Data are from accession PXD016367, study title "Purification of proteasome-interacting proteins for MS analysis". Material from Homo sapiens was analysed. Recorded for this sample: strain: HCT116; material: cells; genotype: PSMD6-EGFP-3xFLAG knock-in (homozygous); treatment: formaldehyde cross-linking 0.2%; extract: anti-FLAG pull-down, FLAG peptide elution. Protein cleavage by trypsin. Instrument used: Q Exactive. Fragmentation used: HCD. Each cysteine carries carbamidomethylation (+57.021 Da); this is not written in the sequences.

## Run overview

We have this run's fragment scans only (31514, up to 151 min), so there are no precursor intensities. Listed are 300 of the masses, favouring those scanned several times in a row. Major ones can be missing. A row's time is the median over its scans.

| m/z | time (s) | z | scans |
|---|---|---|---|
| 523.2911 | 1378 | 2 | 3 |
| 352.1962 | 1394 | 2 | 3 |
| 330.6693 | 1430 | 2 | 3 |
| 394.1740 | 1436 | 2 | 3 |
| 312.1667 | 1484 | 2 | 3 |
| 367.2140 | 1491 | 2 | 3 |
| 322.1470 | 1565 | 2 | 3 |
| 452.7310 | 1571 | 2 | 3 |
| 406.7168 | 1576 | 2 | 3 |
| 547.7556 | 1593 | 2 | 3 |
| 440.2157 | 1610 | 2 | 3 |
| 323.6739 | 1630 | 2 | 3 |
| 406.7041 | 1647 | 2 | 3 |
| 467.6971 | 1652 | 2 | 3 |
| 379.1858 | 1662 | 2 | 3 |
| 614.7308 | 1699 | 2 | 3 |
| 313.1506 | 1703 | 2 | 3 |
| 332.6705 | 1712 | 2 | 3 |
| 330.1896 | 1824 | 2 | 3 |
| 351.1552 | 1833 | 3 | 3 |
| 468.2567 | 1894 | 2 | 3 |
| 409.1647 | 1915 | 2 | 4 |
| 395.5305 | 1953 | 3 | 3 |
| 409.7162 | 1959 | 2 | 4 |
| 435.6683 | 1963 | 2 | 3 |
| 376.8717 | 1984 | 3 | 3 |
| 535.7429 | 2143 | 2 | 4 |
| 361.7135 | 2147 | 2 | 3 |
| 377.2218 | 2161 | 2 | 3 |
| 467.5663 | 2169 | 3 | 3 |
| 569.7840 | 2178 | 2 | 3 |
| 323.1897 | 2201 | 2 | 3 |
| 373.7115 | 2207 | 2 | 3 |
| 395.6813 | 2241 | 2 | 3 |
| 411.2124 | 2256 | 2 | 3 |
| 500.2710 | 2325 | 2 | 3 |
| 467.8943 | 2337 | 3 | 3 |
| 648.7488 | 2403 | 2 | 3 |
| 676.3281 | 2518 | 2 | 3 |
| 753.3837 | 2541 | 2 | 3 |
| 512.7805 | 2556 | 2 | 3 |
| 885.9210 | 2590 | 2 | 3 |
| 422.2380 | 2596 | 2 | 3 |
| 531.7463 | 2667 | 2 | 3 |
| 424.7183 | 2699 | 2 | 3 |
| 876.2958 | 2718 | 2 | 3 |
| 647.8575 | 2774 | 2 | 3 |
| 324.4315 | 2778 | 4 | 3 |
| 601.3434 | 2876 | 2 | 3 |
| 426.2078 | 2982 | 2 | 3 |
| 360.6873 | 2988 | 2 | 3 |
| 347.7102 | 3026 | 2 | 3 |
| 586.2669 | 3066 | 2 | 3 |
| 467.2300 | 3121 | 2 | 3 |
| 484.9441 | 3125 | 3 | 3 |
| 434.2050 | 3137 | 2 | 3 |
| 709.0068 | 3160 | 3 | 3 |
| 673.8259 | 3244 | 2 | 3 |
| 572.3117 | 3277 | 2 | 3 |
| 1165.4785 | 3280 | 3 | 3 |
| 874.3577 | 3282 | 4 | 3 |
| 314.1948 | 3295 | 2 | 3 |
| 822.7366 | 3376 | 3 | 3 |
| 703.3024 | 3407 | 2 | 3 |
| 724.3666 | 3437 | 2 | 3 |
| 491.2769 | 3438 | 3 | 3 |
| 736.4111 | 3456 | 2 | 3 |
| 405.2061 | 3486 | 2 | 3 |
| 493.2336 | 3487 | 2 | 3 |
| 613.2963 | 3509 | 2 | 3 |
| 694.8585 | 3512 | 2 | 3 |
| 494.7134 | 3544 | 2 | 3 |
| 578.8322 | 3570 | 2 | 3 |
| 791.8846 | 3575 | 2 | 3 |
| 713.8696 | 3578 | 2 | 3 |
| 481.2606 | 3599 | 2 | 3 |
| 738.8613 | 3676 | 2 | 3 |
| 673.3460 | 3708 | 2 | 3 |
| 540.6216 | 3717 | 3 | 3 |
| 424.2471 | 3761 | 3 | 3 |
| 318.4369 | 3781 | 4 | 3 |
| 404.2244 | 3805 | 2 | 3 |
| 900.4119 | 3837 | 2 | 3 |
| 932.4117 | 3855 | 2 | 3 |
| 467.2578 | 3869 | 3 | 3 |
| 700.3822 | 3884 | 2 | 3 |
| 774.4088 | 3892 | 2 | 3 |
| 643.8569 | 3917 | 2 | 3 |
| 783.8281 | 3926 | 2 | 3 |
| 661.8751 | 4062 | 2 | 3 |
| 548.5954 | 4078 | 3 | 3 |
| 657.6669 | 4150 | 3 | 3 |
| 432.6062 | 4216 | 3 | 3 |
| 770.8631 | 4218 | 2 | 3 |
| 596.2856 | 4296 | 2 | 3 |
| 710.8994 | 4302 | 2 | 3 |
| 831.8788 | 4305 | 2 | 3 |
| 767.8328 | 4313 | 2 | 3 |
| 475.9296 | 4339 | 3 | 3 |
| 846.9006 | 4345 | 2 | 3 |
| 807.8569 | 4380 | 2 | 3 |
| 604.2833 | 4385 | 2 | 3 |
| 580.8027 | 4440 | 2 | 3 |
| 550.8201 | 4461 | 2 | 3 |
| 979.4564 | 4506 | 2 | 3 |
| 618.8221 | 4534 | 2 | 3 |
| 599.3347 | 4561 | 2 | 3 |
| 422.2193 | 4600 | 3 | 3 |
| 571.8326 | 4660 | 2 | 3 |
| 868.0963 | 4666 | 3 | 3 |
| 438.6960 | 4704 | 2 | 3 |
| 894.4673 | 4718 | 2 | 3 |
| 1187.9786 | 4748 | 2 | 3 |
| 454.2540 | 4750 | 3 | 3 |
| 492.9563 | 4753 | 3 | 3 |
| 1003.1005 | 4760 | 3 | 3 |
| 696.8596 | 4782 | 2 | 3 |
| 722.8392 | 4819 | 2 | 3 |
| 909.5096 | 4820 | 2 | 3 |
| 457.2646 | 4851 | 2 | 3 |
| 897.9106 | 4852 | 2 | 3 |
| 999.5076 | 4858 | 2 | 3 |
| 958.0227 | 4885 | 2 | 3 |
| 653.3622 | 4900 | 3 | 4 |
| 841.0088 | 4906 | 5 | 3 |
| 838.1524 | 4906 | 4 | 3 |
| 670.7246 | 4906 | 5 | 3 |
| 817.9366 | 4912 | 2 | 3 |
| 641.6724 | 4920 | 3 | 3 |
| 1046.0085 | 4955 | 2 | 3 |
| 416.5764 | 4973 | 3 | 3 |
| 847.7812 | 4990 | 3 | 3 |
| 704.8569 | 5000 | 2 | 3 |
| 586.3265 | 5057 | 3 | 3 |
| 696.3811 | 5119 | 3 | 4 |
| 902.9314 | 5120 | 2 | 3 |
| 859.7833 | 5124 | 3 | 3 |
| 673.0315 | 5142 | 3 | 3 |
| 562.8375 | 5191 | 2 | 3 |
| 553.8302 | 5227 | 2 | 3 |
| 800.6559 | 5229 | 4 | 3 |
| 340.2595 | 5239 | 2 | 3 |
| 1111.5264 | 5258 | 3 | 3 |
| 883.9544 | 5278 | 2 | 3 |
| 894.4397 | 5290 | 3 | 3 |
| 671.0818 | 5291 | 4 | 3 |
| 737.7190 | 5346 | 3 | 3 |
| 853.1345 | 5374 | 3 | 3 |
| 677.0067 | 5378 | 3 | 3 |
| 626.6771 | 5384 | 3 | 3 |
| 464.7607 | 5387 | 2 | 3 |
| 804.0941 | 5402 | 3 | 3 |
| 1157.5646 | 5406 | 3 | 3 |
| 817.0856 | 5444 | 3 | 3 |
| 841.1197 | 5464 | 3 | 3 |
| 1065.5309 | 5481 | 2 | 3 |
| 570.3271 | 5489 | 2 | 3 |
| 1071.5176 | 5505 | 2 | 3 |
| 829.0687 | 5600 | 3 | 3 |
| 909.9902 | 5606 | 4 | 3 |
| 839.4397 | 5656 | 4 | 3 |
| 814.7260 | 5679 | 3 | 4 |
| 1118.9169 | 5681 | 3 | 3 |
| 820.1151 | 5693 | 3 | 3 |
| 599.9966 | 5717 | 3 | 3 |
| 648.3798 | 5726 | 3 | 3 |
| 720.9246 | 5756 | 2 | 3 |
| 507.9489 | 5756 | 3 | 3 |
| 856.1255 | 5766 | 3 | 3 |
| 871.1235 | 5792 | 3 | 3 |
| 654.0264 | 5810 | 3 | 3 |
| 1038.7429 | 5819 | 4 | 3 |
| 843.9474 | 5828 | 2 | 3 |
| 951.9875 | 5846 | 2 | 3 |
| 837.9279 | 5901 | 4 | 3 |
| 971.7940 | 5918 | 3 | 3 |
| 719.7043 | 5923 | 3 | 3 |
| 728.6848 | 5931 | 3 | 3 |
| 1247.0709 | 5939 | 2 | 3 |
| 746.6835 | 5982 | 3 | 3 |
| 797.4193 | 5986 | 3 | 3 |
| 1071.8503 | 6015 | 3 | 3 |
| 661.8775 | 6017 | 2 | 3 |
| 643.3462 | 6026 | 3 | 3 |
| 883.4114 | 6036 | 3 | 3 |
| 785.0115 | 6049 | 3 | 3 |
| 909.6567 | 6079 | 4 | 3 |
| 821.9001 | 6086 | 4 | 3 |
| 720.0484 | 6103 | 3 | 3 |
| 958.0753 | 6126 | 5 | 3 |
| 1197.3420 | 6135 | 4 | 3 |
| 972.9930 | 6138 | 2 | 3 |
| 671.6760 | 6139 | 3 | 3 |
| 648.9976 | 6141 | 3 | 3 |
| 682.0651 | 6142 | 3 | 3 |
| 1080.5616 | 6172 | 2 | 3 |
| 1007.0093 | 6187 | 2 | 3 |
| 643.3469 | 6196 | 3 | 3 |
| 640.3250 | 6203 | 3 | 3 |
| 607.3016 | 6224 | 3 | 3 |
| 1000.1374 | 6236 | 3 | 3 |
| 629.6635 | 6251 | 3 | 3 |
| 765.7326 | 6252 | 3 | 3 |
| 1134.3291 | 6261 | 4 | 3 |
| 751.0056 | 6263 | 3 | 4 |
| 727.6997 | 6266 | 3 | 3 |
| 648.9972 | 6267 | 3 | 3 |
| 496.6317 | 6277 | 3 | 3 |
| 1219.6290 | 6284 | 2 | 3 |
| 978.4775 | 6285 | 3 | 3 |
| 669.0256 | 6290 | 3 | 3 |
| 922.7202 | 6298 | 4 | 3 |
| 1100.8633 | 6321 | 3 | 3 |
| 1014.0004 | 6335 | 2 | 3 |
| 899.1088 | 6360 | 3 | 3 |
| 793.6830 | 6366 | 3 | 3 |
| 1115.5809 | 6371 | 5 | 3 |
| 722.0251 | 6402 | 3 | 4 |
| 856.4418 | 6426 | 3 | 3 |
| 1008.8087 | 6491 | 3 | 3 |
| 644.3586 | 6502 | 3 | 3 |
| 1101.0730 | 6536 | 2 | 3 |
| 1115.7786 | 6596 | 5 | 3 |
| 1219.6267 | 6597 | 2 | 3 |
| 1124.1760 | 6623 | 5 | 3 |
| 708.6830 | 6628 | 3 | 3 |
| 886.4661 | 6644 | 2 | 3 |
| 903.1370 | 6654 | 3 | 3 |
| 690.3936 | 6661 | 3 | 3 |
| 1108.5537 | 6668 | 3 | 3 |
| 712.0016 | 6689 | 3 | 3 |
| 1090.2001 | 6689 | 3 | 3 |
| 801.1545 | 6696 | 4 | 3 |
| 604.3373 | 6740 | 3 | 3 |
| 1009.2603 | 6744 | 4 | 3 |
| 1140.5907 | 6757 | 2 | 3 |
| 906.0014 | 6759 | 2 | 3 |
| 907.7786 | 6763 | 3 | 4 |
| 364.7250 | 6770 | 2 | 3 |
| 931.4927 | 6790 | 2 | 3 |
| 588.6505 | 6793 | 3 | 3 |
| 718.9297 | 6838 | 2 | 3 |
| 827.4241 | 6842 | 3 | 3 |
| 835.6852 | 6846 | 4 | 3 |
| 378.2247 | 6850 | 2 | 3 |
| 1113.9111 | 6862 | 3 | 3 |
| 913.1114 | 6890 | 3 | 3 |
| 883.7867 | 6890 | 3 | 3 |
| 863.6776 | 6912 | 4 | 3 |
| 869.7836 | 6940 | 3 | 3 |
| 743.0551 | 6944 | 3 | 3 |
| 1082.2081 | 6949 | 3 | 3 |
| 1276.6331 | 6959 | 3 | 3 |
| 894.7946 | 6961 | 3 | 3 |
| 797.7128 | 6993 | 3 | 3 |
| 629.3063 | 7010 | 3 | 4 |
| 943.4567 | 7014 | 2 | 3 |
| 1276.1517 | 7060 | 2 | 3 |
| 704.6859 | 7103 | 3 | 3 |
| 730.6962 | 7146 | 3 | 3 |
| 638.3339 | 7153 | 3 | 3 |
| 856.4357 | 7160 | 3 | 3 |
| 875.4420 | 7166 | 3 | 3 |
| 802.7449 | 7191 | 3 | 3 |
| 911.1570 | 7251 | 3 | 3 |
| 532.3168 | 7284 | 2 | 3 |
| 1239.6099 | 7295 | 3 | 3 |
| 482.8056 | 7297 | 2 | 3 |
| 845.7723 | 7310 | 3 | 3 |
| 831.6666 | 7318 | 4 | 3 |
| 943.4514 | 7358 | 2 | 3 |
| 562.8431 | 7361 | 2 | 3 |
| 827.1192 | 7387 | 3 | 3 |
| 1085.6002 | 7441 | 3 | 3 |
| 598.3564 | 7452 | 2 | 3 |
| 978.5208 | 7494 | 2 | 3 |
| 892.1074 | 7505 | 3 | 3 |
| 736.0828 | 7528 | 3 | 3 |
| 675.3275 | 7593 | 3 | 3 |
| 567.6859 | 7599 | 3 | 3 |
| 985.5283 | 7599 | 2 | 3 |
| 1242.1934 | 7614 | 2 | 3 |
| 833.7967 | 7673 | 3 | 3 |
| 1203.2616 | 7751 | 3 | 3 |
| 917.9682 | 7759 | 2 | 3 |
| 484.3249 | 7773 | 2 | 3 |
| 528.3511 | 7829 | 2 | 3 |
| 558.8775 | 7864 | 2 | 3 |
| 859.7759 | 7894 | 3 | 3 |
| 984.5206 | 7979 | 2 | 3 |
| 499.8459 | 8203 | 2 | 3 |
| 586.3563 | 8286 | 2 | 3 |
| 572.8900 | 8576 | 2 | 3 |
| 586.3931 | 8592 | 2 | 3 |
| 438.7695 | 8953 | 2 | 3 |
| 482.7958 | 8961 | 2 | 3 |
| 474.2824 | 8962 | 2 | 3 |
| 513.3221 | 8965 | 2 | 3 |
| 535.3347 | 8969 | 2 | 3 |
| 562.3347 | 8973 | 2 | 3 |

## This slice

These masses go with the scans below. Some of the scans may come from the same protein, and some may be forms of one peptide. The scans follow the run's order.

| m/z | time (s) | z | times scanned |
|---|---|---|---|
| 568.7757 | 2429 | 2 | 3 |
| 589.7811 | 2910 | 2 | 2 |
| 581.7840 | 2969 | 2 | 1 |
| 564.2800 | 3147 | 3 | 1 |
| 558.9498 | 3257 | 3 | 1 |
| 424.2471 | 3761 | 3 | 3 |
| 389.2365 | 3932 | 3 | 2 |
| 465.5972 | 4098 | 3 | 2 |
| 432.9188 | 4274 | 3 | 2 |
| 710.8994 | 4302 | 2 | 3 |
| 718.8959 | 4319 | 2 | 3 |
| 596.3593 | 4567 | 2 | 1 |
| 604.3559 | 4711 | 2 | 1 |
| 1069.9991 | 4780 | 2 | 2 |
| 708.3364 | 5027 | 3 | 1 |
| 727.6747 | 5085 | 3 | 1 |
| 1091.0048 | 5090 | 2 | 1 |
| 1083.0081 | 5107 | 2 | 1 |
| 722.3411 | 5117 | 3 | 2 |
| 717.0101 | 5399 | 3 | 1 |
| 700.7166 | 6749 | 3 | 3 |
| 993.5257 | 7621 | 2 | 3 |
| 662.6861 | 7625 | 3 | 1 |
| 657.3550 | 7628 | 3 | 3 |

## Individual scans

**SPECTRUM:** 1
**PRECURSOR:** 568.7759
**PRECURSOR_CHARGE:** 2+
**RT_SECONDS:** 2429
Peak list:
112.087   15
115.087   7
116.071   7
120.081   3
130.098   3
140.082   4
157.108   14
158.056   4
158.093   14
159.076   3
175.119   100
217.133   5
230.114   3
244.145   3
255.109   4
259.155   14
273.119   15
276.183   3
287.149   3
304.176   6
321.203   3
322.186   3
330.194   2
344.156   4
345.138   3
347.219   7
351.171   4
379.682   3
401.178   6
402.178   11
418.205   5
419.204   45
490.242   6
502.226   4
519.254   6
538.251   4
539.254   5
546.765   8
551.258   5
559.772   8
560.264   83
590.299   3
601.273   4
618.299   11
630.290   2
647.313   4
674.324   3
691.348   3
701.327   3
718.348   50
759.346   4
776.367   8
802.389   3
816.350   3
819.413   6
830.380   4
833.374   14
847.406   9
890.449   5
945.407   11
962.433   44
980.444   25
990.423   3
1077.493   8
Ranked matches: {"RFDAQTGADR": "almost certain"}
Source protein: 26S proteasome regulatory subunit 6B (PSMC4, P43686)
Annotated peaks:
112.087: Imm-R-NH3
120.081: Imm-F
157.108: y(1)-H2O
158.093: y(1)-NH3
159.076: TG internal
175.119: y(1)
230.114: QT internal
273.119: y(2)-NH3
276.183: a(2)
287.149: b(2)-NH3
304.176: b(2)
344.156: y(3)-NH3
345.138: TGAD internal
351.171: b(6)-H2O^2
379.682: b(7)-H2O^2
401.178: y(4)-NH3
402.178: b(3)-NH3
418.205: y(4)
419.204: b(3)
490.242: b(4)
502.226: y(5)-NH3
519.254: y(5)
559.772: p-H2O^2
560.264: p-NH3^2
601.273: b(5)-NH3
618.299: b(5)
630.290: y(6)-NH3
647.313: y(6)
718.348: y(7)
759.346: b(7)-NH3
776.367: b(7)
816.350: y(8)-NH3
819.413: a(8)
830.380: b(8)-NH3
833.374: y(8)
847.406: b(8)
945.407: b(9)-NH3
962.433: b(9)
980.444: y(9)

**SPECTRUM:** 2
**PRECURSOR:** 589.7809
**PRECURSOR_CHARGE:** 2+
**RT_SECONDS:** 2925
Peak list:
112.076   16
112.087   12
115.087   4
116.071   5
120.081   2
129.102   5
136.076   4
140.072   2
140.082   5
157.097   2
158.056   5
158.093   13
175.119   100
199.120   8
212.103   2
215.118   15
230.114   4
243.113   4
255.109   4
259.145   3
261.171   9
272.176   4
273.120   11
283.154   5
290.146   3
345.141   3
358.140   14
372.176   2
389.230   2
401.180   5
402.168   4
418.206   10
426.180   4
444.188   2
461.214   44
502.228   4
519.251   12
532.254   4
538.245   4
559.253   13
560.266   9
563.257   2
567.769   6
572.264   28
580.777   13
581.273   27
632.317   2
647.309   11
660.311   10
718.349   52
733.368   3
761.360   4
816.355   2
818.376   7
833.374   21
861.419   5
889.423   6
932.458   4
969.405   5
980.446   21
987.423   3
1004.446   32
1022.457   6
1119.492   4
Compared with scan 1, the neutral mass is about 42.01 Da heavier. Recurring here: scan 1's y(1), y(4), y(5), y(6), y(7), y(8) and y(9). Moved by the same mass: that scan's b(3) to 461.214, b(4) to 532.254, b(5) to 660.311, b(7) to 818.376, b(8) to 889.423.
Ranked matches: {"(ac)-RFDAQTGADR": "highly likely"}
Source protein: 26S proteasome regulatory subunit 6B (PSMC4, P43686)
Annotated peaks:
112.087: Imm-R-NH3
120.081: Imm-F
158.093: y(1)-NH3
175.119: y(1)
199.120: b(1)
212.103: QT-H2O internal
230.114: QT internal
273.120: y(2)-NH3
290.146: y(2)
345.141: TGAD internal
372.176: b(6)-H2O^2
401.180: y(4)-NH3
418.206: y(4)
444.188: b(3)-NH3
461.214: b(3)
502.228: y(5)-NH3
519.251: y(5)
532.254: b(4)
580.777: p-H2O^2
581.273: p-NH3^2
632.317: a(5)
647.309: y(6)
660.311: b(5)
718.349: y(7)
733.368: a(6)
761.360: b(6)
816.355: y(8)-NH3
818.376: b(7)
833.374: y(8)
861.419: a(8)
889.423: b(8)
980.446: y(9)
987.423: b(9)-NH3
1004.446: b(9)

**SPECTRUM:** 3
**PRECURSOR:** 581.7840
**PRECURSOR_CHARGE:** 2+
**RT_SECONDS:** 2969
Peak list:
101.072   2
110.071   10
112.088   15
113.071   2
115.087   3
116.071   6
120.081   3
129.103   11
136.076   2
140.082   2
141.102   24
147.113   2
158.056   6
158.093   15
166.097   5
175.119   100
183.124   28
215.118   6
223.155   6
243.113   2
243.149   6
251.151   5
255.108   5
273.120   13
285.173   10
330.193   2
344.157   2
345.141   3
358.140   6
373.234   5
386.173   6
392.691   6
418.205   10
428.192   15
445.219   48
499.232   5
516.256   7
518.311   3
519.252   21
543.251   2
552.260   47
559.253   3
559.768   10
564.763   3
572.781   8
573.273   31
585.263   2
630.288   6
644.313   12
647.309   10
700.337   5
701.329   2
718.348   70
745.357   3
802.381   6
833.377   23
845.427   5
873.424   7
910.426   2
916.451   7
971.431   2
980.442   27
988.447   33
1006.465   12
Against scan 1, the neutral mass is about 26.02 Da heavier. The peaks in common include that scan's y(1), y(4), y(5), y(6), y(7), y(8) and y(9). Shifted by that mass: scan 1's b(2) to 330.193, b(3) to 445.219, b(4) to 516.256, b(5) to 644.313, b(7) to 802.381.
Ranked matches: {"(+26)-RFDAQTGADR": "highly likely"}
Source protein: 26S proteasome regulatory subunit 6B (PSMC4, P43686)
Annotated peaks:
101.072: Imm-Q
112.088: Imm-R-NH3
120.081: Imm-F
158.093: y(1)-NH3
175.119: y(1)
183.124: b(1)
273.120: y(2)-NH3
330.193: b(2)
344.157: y(3)-NH3
345.141: TGAD internal
392.691: b(7)-H2O^2
418.205: y(4)
428.192: b(3)-NH3
445.219: b(3)
499.232: b(4)-NH3
516.256: b(4)
519.252: y(5)
572.781: p-H2O^2
573.273: p-NH3^2
630.288: y(6)-NH3
644.313: b(5)
647.309: y(6)
700.337: y(7)-H2O
718.348: y(7)
745.357: b(6)
802.381: b(7)
833.377: y(8)
845.427: a(8)
873.424: b(8)
980.442: y(9)
988.447: b(9)

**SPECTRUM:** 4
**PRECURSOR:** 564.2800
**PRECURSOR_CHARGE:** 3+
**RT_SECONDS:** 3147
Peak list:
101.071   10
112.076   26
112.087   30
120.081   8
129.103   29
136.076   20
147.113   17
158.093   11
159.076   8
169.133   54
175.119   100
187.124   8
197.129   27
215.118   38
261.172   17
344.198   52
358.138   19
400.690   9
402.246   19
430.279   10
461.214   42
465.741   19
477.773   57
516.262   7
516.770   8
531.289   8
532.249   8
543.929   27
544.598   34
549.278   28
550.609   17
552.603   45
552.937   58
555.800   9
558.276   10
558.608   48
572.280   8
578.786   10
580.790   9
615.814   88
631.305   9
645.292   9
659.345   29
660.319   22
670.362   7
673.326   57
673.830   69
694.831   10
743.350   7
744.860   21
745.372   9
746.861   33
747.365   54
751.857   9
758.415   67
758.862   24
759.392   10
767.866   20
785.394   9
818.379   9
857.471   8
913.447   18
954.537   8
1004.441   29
Against scan 2, the neutral mass is about 512.27 Da heavier. Shared peaks include scan 2's b(3), b(4), b(7), b(9) and y(1).
Ranked matches: {"(ac)-RFDAQTGADREVQR": "more likely than not"}
Source protein: 26S proteasome regulatory subunit 6B (PSMC4, P43686), if the peptide is right
Annotated peaks:
101.071: Imm-Q
112.087: Imm-R-NH3
120.081: Imm-F
158.093: y(1)-NH3
159.076: TG internal
175.119: y(1)
344.198: y(5)^2
400.690: b(7)-H2O^2
402.246: y(3)
461.214: b(3)
465.741: y(8)^2
516.262: y(9)^2
531.289: y(4)
532.249: b(4)
558.276: p-H2O^3
558.608: p-NH3^3
615.814: y(11)^2
645.292: b(11)^2
670.362: y(5)-NH3
673.326: y(12)^2
673.830: y(12)^2+i
694.831: b(12)^2
743.350: b(6)-H2O
746.861: y(13)^2
747.365: y(13)^2+i
758.862: b(13)^2
785.394: y(6)-NH3
818.379: b(7)
913.447: y(8)-NH3
1004.441: b(9)

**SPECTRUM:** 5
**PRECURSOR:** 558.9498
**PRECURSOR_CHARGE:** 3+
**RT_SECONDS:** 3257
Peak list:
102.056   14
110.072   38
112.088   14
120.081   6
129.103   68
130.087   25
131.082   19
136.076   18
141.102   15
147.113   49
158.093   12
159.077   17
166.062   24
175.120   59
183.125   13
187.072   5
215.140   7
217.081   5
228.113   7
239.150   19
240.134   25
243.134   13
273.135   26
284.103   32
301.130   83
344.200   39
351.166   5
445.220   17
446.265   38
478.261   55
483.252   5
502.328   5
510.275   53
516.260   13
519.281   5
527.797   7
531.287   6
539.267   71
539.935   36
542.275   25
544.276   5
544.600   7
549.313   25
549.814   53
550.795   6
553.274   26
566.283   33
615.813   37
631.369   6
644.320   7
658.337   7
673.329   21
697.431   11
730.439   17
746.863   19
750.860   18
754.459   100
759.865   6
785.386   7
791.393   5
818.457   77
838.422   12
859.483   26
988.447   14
Against scan 3, the neutral mass is about 512.27 Da heavier. Recurring here: scan 3's b(1), b(3), b(4), b(5), b(9) and y(1).
Ranked matches: {"(+26)-RFDAQTGADREVQR": "highly likely"}
Source protein: 26S proteasome regulatory subunit 6B (PSMC4, P43686)
Annotated peaks:
102.056: Imm-E
112.088: Imm-R-NH3
120.081: Imm-F
158.093: y(1)-NH3
175.120: y(1)
183.125: b(1)
344.200: y(5)^2
445.220: b(3)
516.260: b(4)
531.287: y(4)
553.274: p-NH3^3
615.813: y(11)^2
644.320: b(5)
673.329: y(12)^2
746.863: y(13)^2
750.860: b(13)^2
785.386: y(6)-NH3
988.447: b(9)

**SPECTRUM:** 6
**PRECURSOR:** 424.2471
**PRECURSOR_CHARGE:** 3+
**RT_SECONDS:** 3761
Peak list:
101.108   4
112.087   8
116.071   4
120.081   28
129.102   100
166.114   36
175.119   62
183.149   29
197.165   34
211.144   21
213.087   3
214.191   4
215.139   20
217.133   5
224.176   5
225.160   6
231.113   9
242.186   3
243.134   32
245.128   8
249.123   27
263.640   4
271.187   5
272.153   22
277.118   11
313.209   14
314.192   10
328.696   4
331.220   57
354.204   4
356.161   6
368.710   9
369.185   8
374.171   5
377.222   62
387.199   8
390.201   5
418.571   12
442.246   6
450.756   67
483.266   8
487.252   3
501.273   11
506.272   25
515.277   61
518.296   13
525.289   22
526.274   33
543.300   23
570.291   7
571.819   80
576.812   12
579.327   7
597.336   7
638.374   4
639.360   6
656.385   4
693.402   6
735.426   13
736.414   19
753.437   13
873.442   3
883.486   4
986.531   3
Ranked matches: {"KIEFPLPDRR": "almost certain"}
Source protein: 26S proteasome regulatory subunit 6B (PSMC4, P43686)
Annotated peaks:
101.108: a(1)
112.087: Imm-R-NH3
120.081: Imm-F
166.114: y(2)^2
175.119: y(1)
183.149: PL-CO internal
211.144: PL internal
213.087: PD internal
214.191: a(2)
215.139: IE-CO internal
217.133: FP-CO internal
224.176: b(2)-H2O
225.160: b(2)-NH3
242.186: b(2)
243.134: IE internal
245.128: FP internal
249.123: EF-CO internal
263.640: y(4)-NH3^2
272.153: y(4)^2
277.118: EF internal
313.209: y(2)-H2O
314.192: y(2)-NH3
328.696: y(5)^2
331.220: y(2)
354.204: b(3)-NH3
356.161: EFP-H2O internal
368.710: y(6)-NH3^2
369.185: PDR internal
374.171: EFP internal
377.222: y(6)^2
390.201: IEF internal
418.571: p-NH3^3
442.246: y(7)-NH3^2
450.756: y(7)^2
487.252: IEFP internal
501.273: b(4)-NH3
506.272: y(8)-H2O^2
515.277: y(8)^2
518.296: b(4)
525.289: y(4)-H2O
526.274: y(4)-NH3
543.300: y(4)
571.819: y(9)^2
579.327: PLPDR internal
597.336: b(5)-H2O
638.374: y(5)-H2O
639.360: y(5)-NH3
656.385: y(5)
735.426: y(6)-H2O
736.414: y(6)-NH3
753.437: y(6)
883.486: y(7)-NH3

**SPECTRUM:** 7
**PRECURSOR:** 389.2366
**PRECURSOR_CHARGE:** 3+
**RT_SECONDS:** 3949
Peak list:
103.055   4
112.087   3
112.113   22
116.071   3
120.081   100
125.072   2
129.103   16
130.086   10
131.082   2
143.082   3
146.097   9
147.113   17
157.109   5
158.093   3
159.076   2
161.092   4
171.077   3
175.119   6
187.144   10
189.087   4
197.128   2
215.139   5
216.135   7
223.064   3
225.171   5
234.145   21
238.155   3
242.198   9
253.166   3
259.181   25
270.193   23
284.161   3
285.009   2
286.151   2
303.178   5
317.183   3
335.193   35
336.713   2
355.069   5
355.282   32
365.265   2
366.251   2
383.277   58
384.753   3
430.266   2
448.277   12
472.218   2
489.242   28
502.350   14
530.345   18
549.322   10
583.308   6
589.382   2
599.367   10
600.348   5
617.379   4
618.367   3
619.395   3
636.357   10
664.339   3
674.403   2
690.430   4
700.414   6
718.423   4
Ranked matches: {"RLIFSTITSK": "almost certain"}
Source protein: 26S proteasome regulatory subunit 6B (PSMC4, P43686)
Annotated peaks:
112.087: Imm-R-NH3
120.081: Imm-F
129.103: y(1)-H2O
130.086: y(1)-NH3
147.113: y(1)
161.092: ST-CO internal
171.077: ST-H2O internal
187.144: TI-CO internal
189.087: ST internal
197.128: TI-H2O internal
215.139: TI internal
216.135: y(2)-H2O
234.145: y(2)
242.198: a(2)
253.166: b(2)-NH3
270.193: b(2)
317.183: y(3)-H2O
335.193: y(3)
355.282: a(3)
365.265: b(3)-H2O
366.251: b(3)-NH3
383.277: b(3)
430.266: y(4)-H2O
448.277: y(4)
502.350: a(4)
530.345: b(4)
549.322: y(5)
589.382: a(5)
599.367: b(5)-H2O
600.348: b(5)-NH3
617.379: b(5)
636.357: y(6)
690.430: a(6)
700.414: b(6)-H2O
718.423: b(6)

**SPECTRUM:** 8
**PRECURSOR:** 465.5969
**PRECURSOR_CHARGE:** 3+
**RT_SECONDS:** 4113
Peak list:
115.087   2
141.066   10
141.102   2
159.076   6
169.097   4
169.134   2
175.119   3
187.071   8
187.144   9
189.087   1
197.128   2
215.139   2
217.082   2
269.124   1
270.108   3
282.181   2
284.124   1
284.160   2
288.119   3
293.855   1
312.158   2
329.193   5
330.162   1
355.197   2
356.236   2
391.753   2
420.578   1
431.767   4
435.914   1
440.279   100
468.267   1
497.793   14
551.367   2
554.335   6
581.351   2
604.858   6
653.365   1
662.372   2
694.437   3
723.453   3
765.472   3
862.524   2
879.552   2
Ranked matches: {"ADTLDPALLRPGR": "almost certain"}
Source protein: 26S proteasome regulatory subunit 6B (PSMC4, P43686)
Annotated peaks:
141.102: PA-CO internal
159.076: a(2)
169.097: PA internal
175.119: y(1)
187.071: b(2)
187.144: TL-CO internal
189.087: DT-CO internal
197.128: TL-H2O internal
215.139: TL internal
217.082: DT internal
270.108: b(3)-H2O
282.181: PAL internal
284.124: DPA internal
288.119: b(3)
329.193: y(3)
356.236: y(6)^2
391.753: y(7)^2
431.767: y(8)-NH3^2
440.279: y(8)^2
468.267: y(4)-NH3
497.793: y(9)^2
551.367: PALLR internal
554.335: y(10)^2
581.351: y(5)-NH3
604.858: y(11)^2
653.365: y(12)-H2O^2
662.372: y(12)^2
694.437: y(6)-NH3
765.472: y(7)-NH3
862.524: y(8)-NH3
879.552: y(8)

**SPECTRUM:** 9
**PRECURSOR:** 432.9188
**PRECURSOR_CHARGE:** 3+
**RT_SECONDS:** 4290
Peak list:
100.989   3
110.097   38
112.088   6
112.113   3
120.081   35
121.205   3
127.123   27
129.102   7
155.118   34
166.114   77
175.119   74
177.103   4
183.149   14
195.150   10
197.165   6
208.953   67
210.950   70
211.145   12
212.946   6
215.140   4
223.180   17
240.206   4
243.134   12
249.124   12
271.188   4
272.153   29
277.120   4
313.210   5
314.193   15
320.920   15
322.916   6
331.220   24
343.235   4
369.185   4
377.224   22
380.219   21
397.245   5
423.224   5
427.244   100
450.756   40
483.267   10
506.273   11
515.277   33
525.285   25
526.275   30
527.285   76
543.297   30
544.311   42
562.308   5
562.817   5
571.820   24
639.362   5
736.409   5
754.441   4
Relative to scan 6, the neutral mass is about 26.02 Da heavier. Recurring here: scan 6's y(2), y(2)^2, y(4), y(4)^2, y(6)^2, y(7)^2, y(8)^2 and y(9)^2. Shifted by that mass: scan 6's b(4) to 544.311.
Ranked matches: {"(+26)-KIEFPLPDRR": "highly likely"}
Source protein: 26S proteasome regulatory subunit 6B (PSMC4, P43686)
Annotated peaks:
112.088: Imm-R-NH3
120.081: Imm-F
127.123: a(1)
155.118: b(1)
166.114: y(2)^2
175.119: y(1)
183.149: PL-CO internal
211.145: PL internal
215.140: IE-CO internal
240.206: a(2)
243.134: IE internal
249.124: EF-CO internal
272.153: y(4)^2
277.120: EF internal
313.210: y(2)-H2O
314.193: y(2)-NH3
331.220: y(2)
369.185: PDR internal
377.224: y(6)^2
380.219: b(3)-NH3
397.245: b(3)
423.224: PLPD internal
427.244: p-NH3^3
450.756: y(7)^2
506.273: y(8)-H2O^2
515.277: y(8)^2
525.285: y(4)-H2O
526.275: y(4)-NH3
527.285: b(4)-NH3
543.297: y(4)
544.311: b(4)
562.817: y(9)-H2O^2
571.820: y(9)^2
639.362: y(5)-NH3
736.409: y(6)-NH3

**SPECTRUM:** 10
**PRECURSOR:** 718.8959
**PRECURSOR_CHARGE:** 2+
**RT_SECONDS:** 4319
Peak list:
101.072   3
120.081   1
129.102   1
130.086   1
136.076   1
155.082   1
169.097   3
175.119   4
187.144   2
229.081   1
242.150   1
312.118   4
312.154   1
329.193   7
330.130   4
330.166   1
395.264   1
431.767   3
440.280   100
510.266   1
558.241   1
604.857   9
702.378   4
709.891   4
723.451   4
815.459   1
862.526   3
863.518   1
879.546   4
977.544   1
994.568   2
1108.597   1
Relative to scan 8, this peptide measures about 42.01 Da heavier. Recurring here: scan 8's y(1), y(3), y(8), y(8)^2 and y(11)^2. Moved by the same mass: that scan's b(2) to 229.081, b(3) to 330.130.
Ranked matches: {"(ac)-ADTLDPALLRPGR": "highly likely"}
Source protein: 26S proteasome regulatory subunit 6B (PSMC4, P43686)
Annotated peaks:
155.082: PG internal
169.097: PA internal
175.119: y(1)
229.081: b(2)
312.118: b(3)-H2O
312.154: DTL-H2O internal
329.193: y(3)
330.130: b(3)
330.166: DTL internal
395.264: PALL internal
431.767: y(8)-NH3^2
440.280: y(8)^2
558.241: b(5)
604.857: y(11)^2
709.891: p-H2O^2
862.526: y(8)-NH3
879.546: y(8)
977.544: y(9)-NH3
994.568: y(9)
1108.597: b(10)

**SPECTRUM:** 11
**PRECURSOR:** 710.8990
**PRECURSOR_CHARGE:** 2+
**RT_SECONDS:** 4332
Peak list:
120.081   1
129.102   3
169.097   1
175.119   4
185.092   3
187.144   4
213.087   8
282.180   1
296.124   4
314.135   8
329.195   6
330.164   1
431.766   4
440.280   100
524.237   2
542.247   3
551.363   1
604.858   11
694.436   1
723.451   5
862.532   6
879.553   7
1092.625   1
Ranked matches: {"PDTLDPALLRPGR": "more likely than not", "(+26)-ADTLDPALLRPGR": "less likely"}
The evidence is split between these peptides.
Source protein: 26S proteasome regulatory subunit 10B (PSMC6, P62333), if the peptide is right
Annotated peaks for the leading candidate:
169.097: PA internal
175.119: y(1)
185.092: a(2)
213.087: b(2)
282.180: PAL internal
296.124: b(3)-H2O
314.135: b(3)
329.195: y(3)
330.164: DTL internal
431.766: y(8)-NH3^2
440.280: y(8)^2
524.237: b(5)-H2O
542.247: b(5)
604.858: y(11)^2
694.436: y(6)-NH3
862.532: y(8)-NH3
879.553: y(8)

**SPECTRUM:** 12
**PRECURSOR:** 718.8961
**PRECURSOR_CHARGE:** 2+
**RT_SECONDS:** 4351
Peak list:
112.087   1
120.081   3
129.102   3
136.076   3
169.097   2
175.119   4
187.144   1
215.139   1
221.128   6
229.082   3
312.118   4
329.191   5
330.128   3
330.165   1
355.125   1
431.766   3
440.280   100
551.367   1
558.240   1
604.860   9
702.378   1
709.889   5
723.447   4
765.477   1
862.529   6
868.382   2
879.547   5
Ranked matches: {"(ac)-ADTLDPALLRPGR": "about even"}
Source protein: 26S proteasome regulatory subunit 6B (PSMC4, P43686), if the peptide is right
Annotated peaks:
112.087: Imm-R-NH3
169.097: PA internal
175.119: y(1)
187.144: TL-CO internal
215.139: TL internal
229.082: b(2)
312.118: b(3)-H2O
329.191: y(3)
330.128: b(3)
330.165: DTL internal
431.766: y(8)-NH3^2
440.280: y(8)^2
551.367: PALLR internal
558.240: b(5)
604.860: y(11)^2
709.889: p-H2O^2
765.477: y(7)-NH3
862.529: y(8)-NH3
879.547: y(8)

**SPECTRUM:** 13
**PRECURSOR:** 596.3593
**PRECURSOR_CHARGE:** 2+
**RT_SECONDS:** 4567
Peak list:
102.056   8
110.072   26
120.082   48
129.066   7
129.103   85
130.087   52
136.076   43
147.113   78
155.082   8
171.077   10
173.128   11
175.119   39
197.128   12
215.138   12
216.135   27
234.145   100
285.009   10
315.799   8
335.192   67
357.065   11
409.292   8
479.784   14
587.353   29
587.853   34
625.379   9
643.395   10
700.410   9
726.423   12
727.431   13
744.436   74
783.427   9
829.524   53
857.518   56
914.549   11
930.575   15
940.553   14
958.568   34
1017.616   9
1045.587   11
Relative to scan 7, the neutral mass is about 26.02 Da heavier. Shared peaks include scan 7's y(1), y(2) and y(3). Moved by the same mass: scan 7's b(3) to 409.292, b(5) to 643.395, b(6) to 744.436.
Ranked matches: {"(+26)-RLIFSTITSK": "more likely than not"}
Source protein: 26S proteasome regulatory subunit 6B (PSMC4, P43686), if the peptide is right
Annotated peaks:
120.082: Imm-F
129.103: y(1)-H2O
130.087: y(1)-NH3
147.113: y(1)
197.128: TI-H2O internal
215.138: TI internal
216.135: y(2)-H2O
234.145: y(2)
335.192: y(3)
409.292: b(3)
479.784: b(8)^2
587.353: p-H2O^2
587.853: p-NH3^2
625.379: b(5)-H2O
643.395: b(5)
726.423: b(6)-H2O
744.436: b(6)
783.427: y(7)
829.524: a(7)
857.518: b(7)
930.575: a(8)
940.553: b(8)-H2O
958.568: b(8)
1017.616: a(9)
1045.587: b(9)

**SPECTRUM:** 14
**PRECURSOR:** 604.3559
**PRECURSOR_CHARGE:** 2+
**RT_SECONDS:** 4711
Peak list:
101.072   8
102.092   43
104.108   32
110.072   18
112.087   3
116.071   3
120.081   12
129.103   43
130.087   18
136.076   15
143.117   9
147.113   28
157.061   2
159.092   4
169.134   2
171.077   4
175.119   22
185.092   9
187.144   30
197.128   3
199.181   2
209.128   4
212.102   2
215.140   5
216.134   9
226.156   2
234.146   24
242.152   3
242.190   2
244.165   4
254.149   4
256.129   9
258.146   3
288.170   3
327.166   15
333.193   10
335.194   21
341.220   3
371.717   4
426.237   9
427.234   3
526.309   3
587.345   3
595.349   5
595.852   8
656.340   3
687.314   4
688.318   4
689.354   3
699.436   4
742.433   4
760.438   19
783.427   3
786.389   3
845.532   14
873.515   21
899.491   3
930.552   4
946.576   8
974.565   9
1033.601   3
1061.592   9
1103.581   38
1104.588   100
Against scan 7, this peptide measures about 42.01 Da heavier. Recurring here: scan 7's y(1), y(2) and y(3). Moved by the same mass: that scan's b(6) to 760.438.
Ranked matches: {"(ac)-RLIFSTITSK": "more likely than not"}
Source protein: 26S proteasome regulatory subunit 6B (PSMC4, P43686), if the peptide is right
Annotated peaks:
112.087: Imm-R-NH3
120.081: Imm-F
129.103: y(1)-H2O
130.087: y(1)-NH3
147.113: y(1)
216.134: y(2)-H2O
234.146: y(2)
335.194: y(3)
371.717: b(6)-H2O^2
595.349: p-H2O^2
595.852: p-NH3^2
742.433: b(6)-H2O
760.438: b(6)
783.427: y(7)
873.515: b(7)
946.576: a(8)
974.565: b(8)
1033.601: a(9)
1061.592: b(9)

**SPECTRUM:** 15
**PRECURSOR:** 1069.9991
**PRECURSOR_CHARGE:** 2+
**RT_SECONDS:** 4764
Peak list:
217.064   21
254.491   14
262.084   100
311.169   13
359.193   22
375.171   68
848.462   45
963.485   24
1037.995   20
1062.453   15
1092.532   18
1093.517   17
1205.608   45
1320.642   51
Ranked matches: {"M(ox)NLSEEVDLEDYVARPDK": "highly likely"}
Source protein: 26S proteasome regulatory subunit 6B (PSMC4, P43686)
Annotated peaks:
262.084: b(2)
311.169: b(3)-CH4SO
359.193: y(3)
375.171: b(3)
848.462: y(7)
963.485: y(8)
1037.995: p-CH4SO^2
1092.532: y(9)
1205.608: y(10)
1320.642: y(11)

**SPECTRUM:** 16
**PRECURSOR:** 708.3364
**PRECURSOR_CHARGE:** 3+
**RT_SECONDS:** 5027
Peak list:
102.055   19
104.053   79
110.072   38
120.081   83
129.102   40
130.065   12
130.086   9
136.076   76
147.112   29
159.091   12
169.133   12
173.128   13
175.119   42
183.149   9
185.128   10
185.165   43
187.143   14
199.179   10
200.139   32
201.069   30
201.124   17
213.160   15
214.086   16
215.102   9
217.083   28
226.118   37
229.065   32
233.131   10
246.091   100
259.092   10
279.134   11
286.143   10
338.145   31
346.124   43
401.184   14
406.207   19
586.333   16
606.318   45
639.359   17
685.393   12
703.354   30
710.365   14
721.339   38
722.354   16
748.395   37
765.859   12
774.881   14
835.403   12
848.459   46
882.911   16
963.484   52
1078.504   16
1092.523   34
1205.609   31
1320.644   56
Relative to scan 15, this peptide measures about 16.00 Da lighter. Recurring here: scan 15's y(7), y(8), y(9), y(10) and y(11). Shifted by that mass: scan 15's b(2) to 246.091.
Ranked matches: {"MNLSEEVDLEDYVARPDK": "almost certain"}
Source protein: 26S proteasome regulatory subunit 6B (PSMC4, P43686)
Annotated peaks:
102.055: Imm-E
104.053: Imm-M
129.102: y(1)-H2O
130.086: y(1)-NH3
136.076: Imm-Y
147.112: y(1)
173.128: LS-CO internal
201.124: LS internal
215.102: VD internal
217.083: SE internal
229.065: b(2)-NH3
246.091: b(2)
259.092: EE internal
346.124: SEE internal
586.333: y(5)
685.393: y(6)
710.365: y(12)^2
774.881: y(13)^2
848.459: y(7)
882.911: b(15)^2
963.484: y(8)
1092.523: y(9)
1205.609: y(10)
1320.644: y(11)

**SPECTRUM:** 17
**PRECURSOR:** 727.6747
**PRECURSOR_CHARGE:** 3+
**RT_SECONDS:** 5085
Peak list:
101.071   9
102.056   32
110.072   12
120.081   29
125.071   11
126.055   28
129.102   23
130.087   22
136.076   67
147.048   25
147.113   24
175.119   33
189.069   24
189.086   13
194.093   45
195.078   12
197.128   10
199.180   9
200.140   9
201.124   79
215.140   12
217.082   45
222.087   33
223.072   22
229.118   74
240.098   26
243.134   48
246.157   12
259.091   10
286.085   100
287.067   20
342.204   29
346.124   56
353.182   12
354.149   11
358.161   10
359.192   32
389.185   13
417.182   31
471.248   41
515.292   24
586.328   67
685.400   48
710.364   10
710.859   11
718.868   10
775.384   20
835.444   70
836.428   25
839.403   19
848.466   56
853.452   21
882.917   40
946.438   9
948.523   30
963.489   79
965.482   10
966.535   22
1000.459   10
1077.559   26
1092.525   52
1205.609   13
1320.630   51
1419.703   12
Compared with scan 15, this peptide measures about 42.02 Da heavier. The peaks in common include scan 15's y(3), y(7), y(8), y(9), y(10) and y(11). Shifted by that mass: scan 15's b(3) to 417.182.
Ranked matches: {"(ac)-M(ox)NLSEEVDLEDYVARPDK": "highly likely"}
Source protein: 26S proteasome regulatory subunit 6B (PSMC4, P43686)
Annotated peaks:
102.056: Imm-E
129.102: y(1)-H2O
130.087: y(1)-NH3
136.076: Imm-Y
147.113: y(1)
189.086: SE-CO internal
201.124: LS internal
215.140: LE-CO internal
217.082: SE internal
229.118: EV internal
240.098: b(2)-CH4SO
243.134: LE internal
259.091: EE internal
286.085: b(2)-H2O
287.067: b(2)-NH3
346.124: SEE internal
353.182: b(3)-CH4SO
358.161: EEV internal
359.192: y(3)
389.185: a(3)
417.182: b(3)
515.292: y(4)
586.328: y(5)
685.400: y(6)
710.364: y(12)^2
710.859: y(12)^2+i
839.403: y(14)^2
848.466: y(7)
882.917: y(15)^2
963.489: y(8)
1092.525: y(9)
1205.609: y(10)
1320.630: y(11)
1419.703: y(12)

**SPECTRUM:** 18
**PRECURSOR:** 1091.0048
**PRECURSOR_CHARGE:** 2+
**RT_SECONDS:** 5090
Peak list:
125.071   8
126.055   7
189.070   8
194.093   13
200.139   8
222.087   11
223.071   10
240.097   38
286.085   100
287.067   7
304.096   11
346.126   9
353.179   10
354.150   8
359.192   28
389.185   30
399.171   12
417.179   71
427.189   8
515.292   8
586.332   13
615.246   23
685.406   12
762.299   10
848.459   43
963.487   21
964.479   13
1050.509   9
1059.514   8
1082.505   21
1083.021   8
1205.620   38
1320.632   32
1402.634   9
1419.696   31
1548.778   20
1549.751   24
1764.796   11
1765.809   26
The same neutral mass as scan 17, in a different charge state and at about the same time. The peaks in common include that scan's y(4), y(5), y(6), y(7), y(8), y(10), y(11) and y(12).
Ranked matches: {"(ac)-M(ox)NLSEEVDLEDYVARPDK": "highly likely"}
Source protein: 26S proteasome regulatory subunit 6B (PSMC4, P43686)
Annotated peaks:
240.097: b(2)-CH4SO
286.085: b(2)-H2O
287.067: b(2)-NH3
304.096: b(2)
346.126: SEE internal
353.179: b(3)-CH4SO
359.192: y(3)
389.185: a(3)
399.171: b(3)-H2O
417.179: b(3)
515.292: y(4)
586.332: y(5)
615.246: b(5)-H2O
685.406: y(6)
762.299: b(6)
848.459: y(7)
963.487: y(8)
1082.505: p-NH3^2
1205.620: y(10)
1320.632: y(11)
1419.696: y(12)
1548.778: y(13)
1764.796: y(15)

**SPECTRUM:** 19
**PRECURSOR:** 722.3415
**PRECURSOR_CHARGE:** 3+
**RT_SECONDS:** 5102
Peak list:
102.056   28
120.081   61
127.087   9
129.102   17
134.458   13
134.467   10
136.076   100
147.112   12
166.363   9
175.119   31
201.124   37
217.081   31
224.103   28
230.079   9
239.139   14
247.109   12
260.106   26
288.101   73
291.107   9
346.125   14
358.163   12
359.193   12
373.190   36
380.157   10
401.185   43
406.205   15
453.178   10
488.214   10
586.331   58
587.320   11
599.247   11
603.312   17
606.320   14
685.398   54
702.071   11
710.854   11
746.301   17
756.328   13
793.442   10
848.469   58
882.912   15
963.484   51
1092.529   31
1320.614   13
Against scan 18, this peptide measures about 15.99 Da lighter. Recurring here: that scan's y(3), y(5), y(6), y(7) and y(8). Moved by the same mass: that scan's b(2) to 288.101, b(3) to 401.185, b(6) to 746.301.
Ranked matches: {"(ac)-MNLSEEVDLEDYVARPDK": "highly likely"}
Source protein: 26S proteasome regulatory subunit 6B (PSMC4, P43686)
Annotated peaks:
102.056: Imm-E
129.102: y(1)-H2O
136.076: Imm-Y
147.112: y(1)
201.124: LS internal
217.081: SE internal
260.106: a(2)
288.101: b(2)
346.125: SEE internal
358.163: EEV internal
359.193: y(3)
373.190: a(3)
401.185: b(3)
488.214: b(4)
586.331: y(5)
599.247: b(5)-H2O
603.312: y(10)^2
685.398: y(6)
746.301: b(6)
848.469: y(7)
882.912: y(15)^2
963.484: y(8)
1092.529: y(9)

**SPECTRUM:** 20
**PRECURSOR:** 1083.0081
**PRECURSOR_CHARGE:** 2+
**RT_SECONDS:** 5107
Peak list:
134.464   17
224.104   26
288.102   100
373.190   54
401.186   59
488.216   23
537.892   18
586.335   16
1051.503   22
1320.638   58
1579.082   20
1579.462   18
Ranked matches: {"(ac)-MNLSEEVDLEDYVARPDK": "about even"}
Source protein: 26S proteasome regulatory subunit 6B (PSMC4, P43686), if the peptide is right
Annotated peaks:
288.102: b(2)
373.190: a(3)
401.186: b(3)
488.216: b(4)
586.335: y(5)
1320.638: y(11)

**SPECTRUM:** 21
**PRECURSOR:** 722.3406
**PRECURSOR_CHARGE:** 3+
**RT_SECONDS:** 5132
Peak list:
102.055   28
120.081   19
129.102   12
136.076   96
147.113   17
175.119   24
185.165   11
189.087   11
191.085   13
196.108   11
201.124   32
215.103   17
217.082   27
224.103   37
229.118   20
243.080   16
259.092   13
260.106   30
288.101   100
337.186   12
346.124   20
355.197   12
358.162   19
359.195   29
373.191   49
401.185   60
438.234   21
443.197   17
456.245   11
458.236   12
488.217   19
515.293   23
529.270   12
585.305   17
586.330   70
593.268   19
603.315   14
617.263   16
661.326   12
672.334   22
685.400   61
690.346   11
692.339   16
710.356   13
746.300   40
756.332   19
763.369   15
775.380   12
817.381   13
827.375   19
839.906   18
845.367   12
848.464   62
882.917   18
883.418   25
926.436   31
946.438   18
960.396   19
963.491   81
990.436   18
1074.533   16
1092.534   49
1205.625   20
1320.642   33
Same precursor as scan 19. Shared peaks include that scan's y(3), y(5), y(6), y(7), y(8), y(9), y(10)^2 and y(15)^2.
Ranked matches: {"(ac)-MNLSEEVDLEDYVARPDK": "highly likely"}
Source protein: 26S proteasome regulatory subunit 6B (PSMC4, P43686)
Annotated peaks:
102.055: Imm-E
129.102: y(1)-H2O
136.076: Imm-Y
147.113: y(1)
189.087: SE-CO internal
201.124: LS internal
215.103: VD internal
217.082: SE internal
229.118: EV internal
259.092: EE internal
260.106: a(2)
288.101: b(2)
346.124: SEE internal
358.162: EEV internal
359.195: y(3)
373.191: a(3)
401.185: b(3)
488.217: b(4)
515.293: y(4)
586.330: y(5)
603.315: y(10)^2
617.263: b(5)
685.400: y(6)
710.356: y(12)^2
746.300: b(6)
817.381: a(7)
845.367: b(7)
848.464: y(7)
882.917: y(15)^2
883.418: y(15)^2+i
960.396: b(8)
963.491: y(8)
1074.533: y(9)-H2O
1092.534: y(9)
1205.625: y(10)
1320.642: y(11)

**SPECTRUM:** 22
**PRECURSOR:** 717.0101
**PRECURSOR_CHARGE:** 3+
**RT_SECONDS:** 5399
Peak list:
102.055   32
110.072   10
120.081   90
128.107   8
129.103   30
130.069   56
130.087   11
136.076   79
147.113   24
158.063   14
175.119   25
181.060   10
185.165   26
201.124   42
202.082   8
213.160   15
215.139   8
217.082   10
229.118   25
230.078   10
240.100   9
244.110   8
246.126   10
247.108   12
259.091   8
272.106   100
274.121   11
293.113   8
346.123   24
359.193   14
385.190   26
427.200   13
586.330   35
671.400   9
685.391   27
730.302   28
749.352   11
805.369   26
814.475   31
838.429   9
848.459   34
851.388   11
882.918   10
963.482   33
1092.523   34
Against scan 16, the neutral mass is about 26.02 Da heavier. Recurring here: that scan's y(1), y(5), y(6), y(7), y(8) and y(9). Moved by the same mass: that scan's b(2) to 272.106.
Ranked matches: {"(+26)-MNLSEEVDLEDYVARPDK": "highly likely"}
Source protein: 26S proteasome regulatory subunit 6B (PSMC4, P43686)
Annotated peaks:
102.055: Imm-E
129.103: y(1)-H2O
130.069: a(1)
130.087: y(1)-NH3
136.076: Imm-Y
147.113: y(1)
158.063: b(1)
201.124: LS internal
217.082: SE internal
229.118: EV internal
244.110: a(2)
259.091: EE internal
272.106: b(2)
346.123: SEE internal
359.193: y(3)
385.190: b(3)
586.330: y(5)
685.391: y(6)
730.302: b(6)
848.459: y(7)
882.918: y(15)^2
963.482: y(8)
1092.523: y(9)

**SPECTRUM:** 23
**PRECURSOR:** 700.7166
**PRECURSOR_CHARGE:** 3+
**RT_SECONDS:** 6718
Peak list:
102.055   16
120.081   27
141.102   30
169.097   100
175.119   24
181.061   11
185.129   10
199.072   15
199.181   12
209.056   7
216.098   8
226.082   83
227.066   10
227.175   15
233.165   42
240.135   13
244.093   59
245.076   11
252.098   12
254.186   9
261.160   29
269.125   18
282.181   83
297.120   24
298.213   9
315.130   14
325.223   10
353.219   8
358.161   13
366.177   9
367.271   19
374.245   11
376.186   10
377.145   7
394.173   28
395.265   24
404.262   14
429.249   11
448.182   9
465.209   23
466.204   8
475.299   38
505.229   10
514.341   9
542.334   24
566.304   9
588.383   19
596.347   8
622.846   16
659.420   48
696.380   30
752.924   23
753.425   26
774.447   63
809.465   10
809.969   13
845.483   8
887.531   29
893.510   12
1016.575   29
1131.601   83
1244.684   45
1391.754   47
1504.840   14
Ranked matches: {"ENAPAIIFIDEIDAIATKR": "almost certain"}
Source protein: 26S proteasome regulatory subunit 6B (PSMC4, P43686)
Annotated peaks:
102.055: a(1)
120.081: Imm-F
141.102: AP-CO internal
169.097: AP internal
175.119: y(1)
185.129: AI internal
199.181: II-CO internal
216.098: a(2)
226.082: b(2)-H2O
227.066: b(2)-NH3
227.175: II internal
233.165: IF-CO internal
240.135: APA internal
244.093: b(2)
245.076: DE internal
261.160: IF internal
282.181: PAI internal
297.120: b(3)-H2O
298.213: AII internal
315.130: b(3)
353.219: APAI internal
358.161: IDE internal
374.245: IIF internal
376.186: FID internal
394.173: b(4)-H2O
395.265: PAII internal
404.262: y(3)
465.209: b(5)-H2O
475.299: y(4)
505.229: FIDE internal
542.334: PAIIF internal
566.304: y(10)^2
588.383: y(5)
622.846: y(11)^2
659.420: y(6)
696.380: y(12)^2
752.924: y(13)^2
753.425: y(13)^2+i
774.447: y(7)
809.465: y(14)^2
809.969: y(14)^2+i
887.531: y(8)
893.510: y(16)^2
1016.575: y(9)
1131.601: y(10)
1244.684: y(11)
1391.754: y(12)
1504.840: y(13)

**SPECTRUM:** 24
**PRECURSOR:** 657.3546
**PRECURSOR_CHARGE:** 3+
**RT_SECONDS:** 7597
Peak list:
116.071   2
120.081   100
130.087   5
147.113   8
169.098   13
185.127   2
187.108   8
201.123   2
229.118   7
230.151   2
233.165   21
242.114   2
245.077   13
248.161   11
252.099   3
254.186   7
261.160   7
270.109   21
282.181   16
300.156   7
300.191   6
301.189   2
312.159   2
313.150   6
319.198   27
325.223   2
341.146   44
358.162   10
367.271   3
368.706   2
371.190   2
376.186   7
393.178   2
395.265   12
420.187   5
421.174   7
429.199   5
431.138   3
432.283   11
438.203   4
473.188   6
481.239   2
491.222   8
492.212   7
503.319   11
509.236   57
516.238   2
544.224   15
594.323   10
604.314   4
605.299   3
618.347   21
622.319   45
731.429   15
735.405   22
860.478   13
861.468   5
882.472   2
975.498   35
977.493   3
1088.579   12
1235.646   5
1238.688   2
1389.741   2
Ranked matches: {"(+26)-ENAPAIIFIDEIDAIATK": "highly likely"}
Source protein: 26S proteasome regulatory subunit 6B (PSMC4, P43686)
Annotated peaks:
116.071: y(2)-NH3^2
120.081: Imm-F
130.087: y(1)-NH3
147.113: y(1)
169.098: AP internal
185.127: AI internal
201.123: ID-CO internal
229.118: ID internal
230.151: y(2)-H2O
233.165: IF-CO internal
242.114: a(2)
245.077: DE internal
248.161: y(2)
252.099: b(2)-H2O
261.160: IF internal
270.109: b(2)
282.181: PAI internal
300.156: IDA internal
301.189: y(3)-H2O
313.150: a(3)
319.198: y(3)
341.146: b(3)
358.162: IDE internal
371.190: DAIA internal
376.186: FID internal
395.265: PAII internal
420.187: b(4)-H2O
421.174: b(4)-NH3
429.199: EIDA internal
432.283: y(4)
438.203: b(4)
473.188: DEID internal
481.239: a(5)
491.222: b(5)-H2O
492.212: b(5)-NH3
503.319: y(5)
509.236: b(5)
594.323: a(6)
604.314: b(6)-H2O
605.299: b(6)-NH3
618.347: y(6)
622.319: b(6)
731.429: y(7)
735.405: b(7)
860.478: y(8)
882.472: b(8)
975.498: y(9)
1088.579: y(10)
1235.646: y(11)

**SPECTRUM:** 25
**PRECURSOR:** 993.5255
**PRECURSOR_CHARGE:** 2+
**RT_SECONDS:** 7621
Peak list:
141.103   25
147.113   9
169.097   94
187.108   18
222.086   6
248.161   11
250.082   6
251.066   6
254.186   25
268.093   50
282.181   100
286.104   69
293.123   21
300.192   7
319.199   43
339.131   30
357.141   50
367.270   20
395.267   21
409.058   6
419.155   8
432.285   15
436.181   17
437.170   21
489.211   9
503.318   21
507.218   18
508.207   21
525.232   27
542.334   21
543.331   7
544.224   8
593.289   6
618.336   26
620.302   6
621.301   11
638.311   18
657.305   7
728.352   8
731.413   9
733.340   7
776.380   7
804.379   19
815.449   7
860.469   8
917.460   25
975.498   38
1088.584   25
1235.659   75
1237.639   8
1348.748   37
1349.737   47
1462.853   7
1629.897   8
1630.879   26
Relative to scan 24, this peptide measures about 15.99 Da heavier. Shared peaks include that scan's y(3), y(4), y(5), y(6), y(8), y(9), y(10) and y(11). Moved by the same mass: scan 24's b(2) to 286.104, b(3) to 357.141, b(5) to 525.232, b(6) to 638.311.
Ranked matches: {"(ac)-ENAPAIIFIDEIDAIATK": "more likely than not"}
Source protein: 26S proteasome regulatory subunit 6B (PSMC4, P43686), if the peptide is right
Annotated peaks:
141.103: AP-CO internal
147.113: y(1)
169.097: AP internal
248.161: y(2)
268.093: b(2)-H2O
282.181: PAI internal
286.104: b(2)
319.199: y(3)
339.131: b(3)-H2O
357.141: b(3)
395.267: PAII internal
432.285: y(4)
436.181: b(4)-H2O
437.170: b(4)-NH3
503.318: y(5)
507.218: b(5)-H2O
508.207: b(5)-NH3
525.232: b(5)
542.334: PAIIF internal
618.336: y(6)
620.302: b(6)-H2O
638.311: b(6)
731.413: y(13)^2
815.449: y(15)^2
860.469: y(8)
975.498: y(9)
1088.584: y(10)
1235.659: y(11)
1348.748: y(12)
1629.897: y(15)

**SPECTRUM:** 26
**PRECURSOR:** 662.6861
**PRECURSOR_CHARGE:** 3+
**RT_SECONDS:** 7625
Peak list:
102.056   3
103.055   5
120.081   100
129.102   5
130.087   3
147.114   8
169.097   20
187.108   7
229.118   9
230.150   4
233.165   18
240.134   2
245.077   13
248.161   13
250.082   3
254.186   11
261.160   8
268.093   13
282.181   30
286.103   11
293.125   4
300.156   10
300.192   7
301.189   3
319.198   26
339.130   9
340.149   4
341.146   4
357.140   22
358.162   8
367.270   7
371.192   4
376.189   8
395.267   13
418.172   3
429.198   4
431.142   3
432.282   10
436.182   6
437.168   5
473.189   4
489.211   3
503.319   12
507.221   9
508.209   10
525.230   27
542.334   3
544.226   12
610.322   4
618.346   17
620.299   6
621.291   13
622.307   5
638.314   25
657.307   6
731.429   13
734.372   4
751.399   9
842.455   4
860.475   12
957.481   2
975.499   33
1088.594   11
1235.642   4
Against scan 24, the neutral mass is about 15.99 Da heavier. The peaks in common include scan 24's y(4), y(5), y(6), y(7), y(8), y(9), y(10) and y(11). Shifted by that mass: scan 24's b(2) to 286.103, b(3) to 357.140, b(5) to 525.230, b(6) to 638.314, b(7) to 751.399.
Ranked matches: {"(ac)-ENAPAIIFIDEIDAIATK": "more likely than not"}
Source protein: 26S proteasome regulatory subunit 6B (PSMC4, P43686), if the peptide is right
Annotated peaks:
102.056: Imm-E
120.081: Imm-F
129.102: y(1)-H2O
130.087: y(1)-NH3
147.114: y(1)
169.097: AP internal
229.118: ID internal
230.150: y(2)-H2O
233.165: IF-CO internal
240.134: APA internal
245.077: DE internal
248.161: y(2)
261.160: IF internal
268.093: b(2)-H2O
282.181: PAI internal
286.103: b(2)
300.156: IDA internal
301.189: y(3)-H2O
319.198: y(3)
339.130: b(3)-H2O
340.149: IDE-H2O internal
357.140: b(3)
358.162: IDE internal
371.192: DAIA internal
376.189: FID internal
395.267: PAII internal
429.198: EIDA internal
432.282: y(4)
436.182: b(4)-H2O
437.168: b(4)-NH3
473.189: DEID internal
503.319: y(5)
507.221: b(5)-H2O
508.209: b(5)-NH3
525.230: b(5)
542.334: PAIIF internal
610.322: a(6)
618.346: y(6)
620.299: b(6)-H2O
621.291: b(6)-NH3
638.314: b(6)
731.429: y(7)
734.372: b(7)-NH3
751.399: b(7)
842.455: y(8)-H2O
860.475: y(8)
957.481: y(9)-H2O
975.499: y(9)
1088.594: y(10)
1235.642: y(11)

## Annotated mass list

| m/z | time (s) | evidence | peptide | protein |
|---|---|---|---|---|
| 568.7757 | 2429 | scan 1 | RFDAQTGADR | PSMC4 |
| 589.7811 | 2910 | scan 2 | (ac)-RFDAQTGADR | PSMC4 |
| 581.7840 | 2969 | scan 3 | (+26)-RFDAQTGADR | PSMC4 |
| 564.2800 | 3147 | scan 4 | (ac)-RFDAQTGADREVQR (uncertain) | PSMC4, if the peptide is right |
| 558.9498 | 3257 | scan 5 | (+26)-RFDAQTGADREVQR | PSMC4 |
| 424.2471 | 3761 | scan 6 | KIEFPLPDRR | PSMC4 |
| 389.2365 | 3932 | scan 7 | RLIFSTITSK | PSMC4 |
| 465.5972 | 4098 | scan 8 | ADTLDPALLRPGR | PSMC4 |
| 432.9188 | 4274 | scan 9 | (+26)-KIEFPLPDRR | PSMC4 |
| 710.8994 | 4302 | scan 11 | PDTLDPALLRPGR (uncertain) | PSMC6, if the peptide is right |
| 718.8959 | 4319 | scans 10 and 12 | (ac)-ADTLDPALLRPGR | PSMC4 |
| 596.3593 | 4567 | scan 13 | (+26)-RLIFSTITSK (uncertain) | PSMC4, if the peptide is right |
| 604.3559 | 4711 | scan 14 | (ac)-RLIFSTITSK (uncertain) | PSMC4, if the peptide is right |
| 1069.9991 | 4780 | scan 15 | M(ox)NLSEEVDLEDYVARPDK | PSMC4 |
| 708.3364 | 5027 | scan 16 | MNLSEEVDLEDYVARPDK | PSMC4 |
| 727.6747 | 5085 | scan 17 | (ac)-M(ox)NLSEEVDLEDYVARPDK | PSMC4 |
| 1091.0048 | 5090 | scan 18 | (ac)-M(ox)NLSEEVDLEDYVARPDK | PSMC4 |
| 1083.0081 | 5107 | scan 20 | (ac)-MNLSEEVDLEDYVARPDK (only a guess) | PSMC4, if the peptide is right |
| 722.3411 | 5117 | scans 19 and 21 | (ac)-MNLSEEVDLEDYVARPDK | PSMC4 |
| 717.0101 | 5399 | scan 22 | (+26)-MNLSEEVDLEDYVARPDK | PSMC4 |
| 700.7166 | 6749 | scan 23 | ENAPAIIFIDEIDAIATKR | PSMC4 |
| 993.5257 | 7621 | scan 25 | (ac)-ENAPAIIFIDEIDAIATK (uncertain) | PSMC4, if the peptide is right |
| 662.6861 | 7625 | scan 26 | (ac)-ENAPAIIFIDEIDAIATK (uncertain) | PSMC4, if the peptide is right |
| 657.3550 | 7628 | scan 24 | (+26)-ENAPAIIFIDEIDAIATK | PSMC4 |

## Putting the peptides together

- Scans 1, 2, 3, 5, 6, 7, 8, 9, 10, 15, 16, 17, 18, 19, 21, 22, 23 and 24: 8 peptides of 26S proteasome regulatory subunit 6B (PSMC4, P43686). These scans cover residues 256-287, 314-326, 330-339 and 342-369 of its 418 residues. Scans 4, 12, 13, 14, 20, 25 and 26 may belong here too.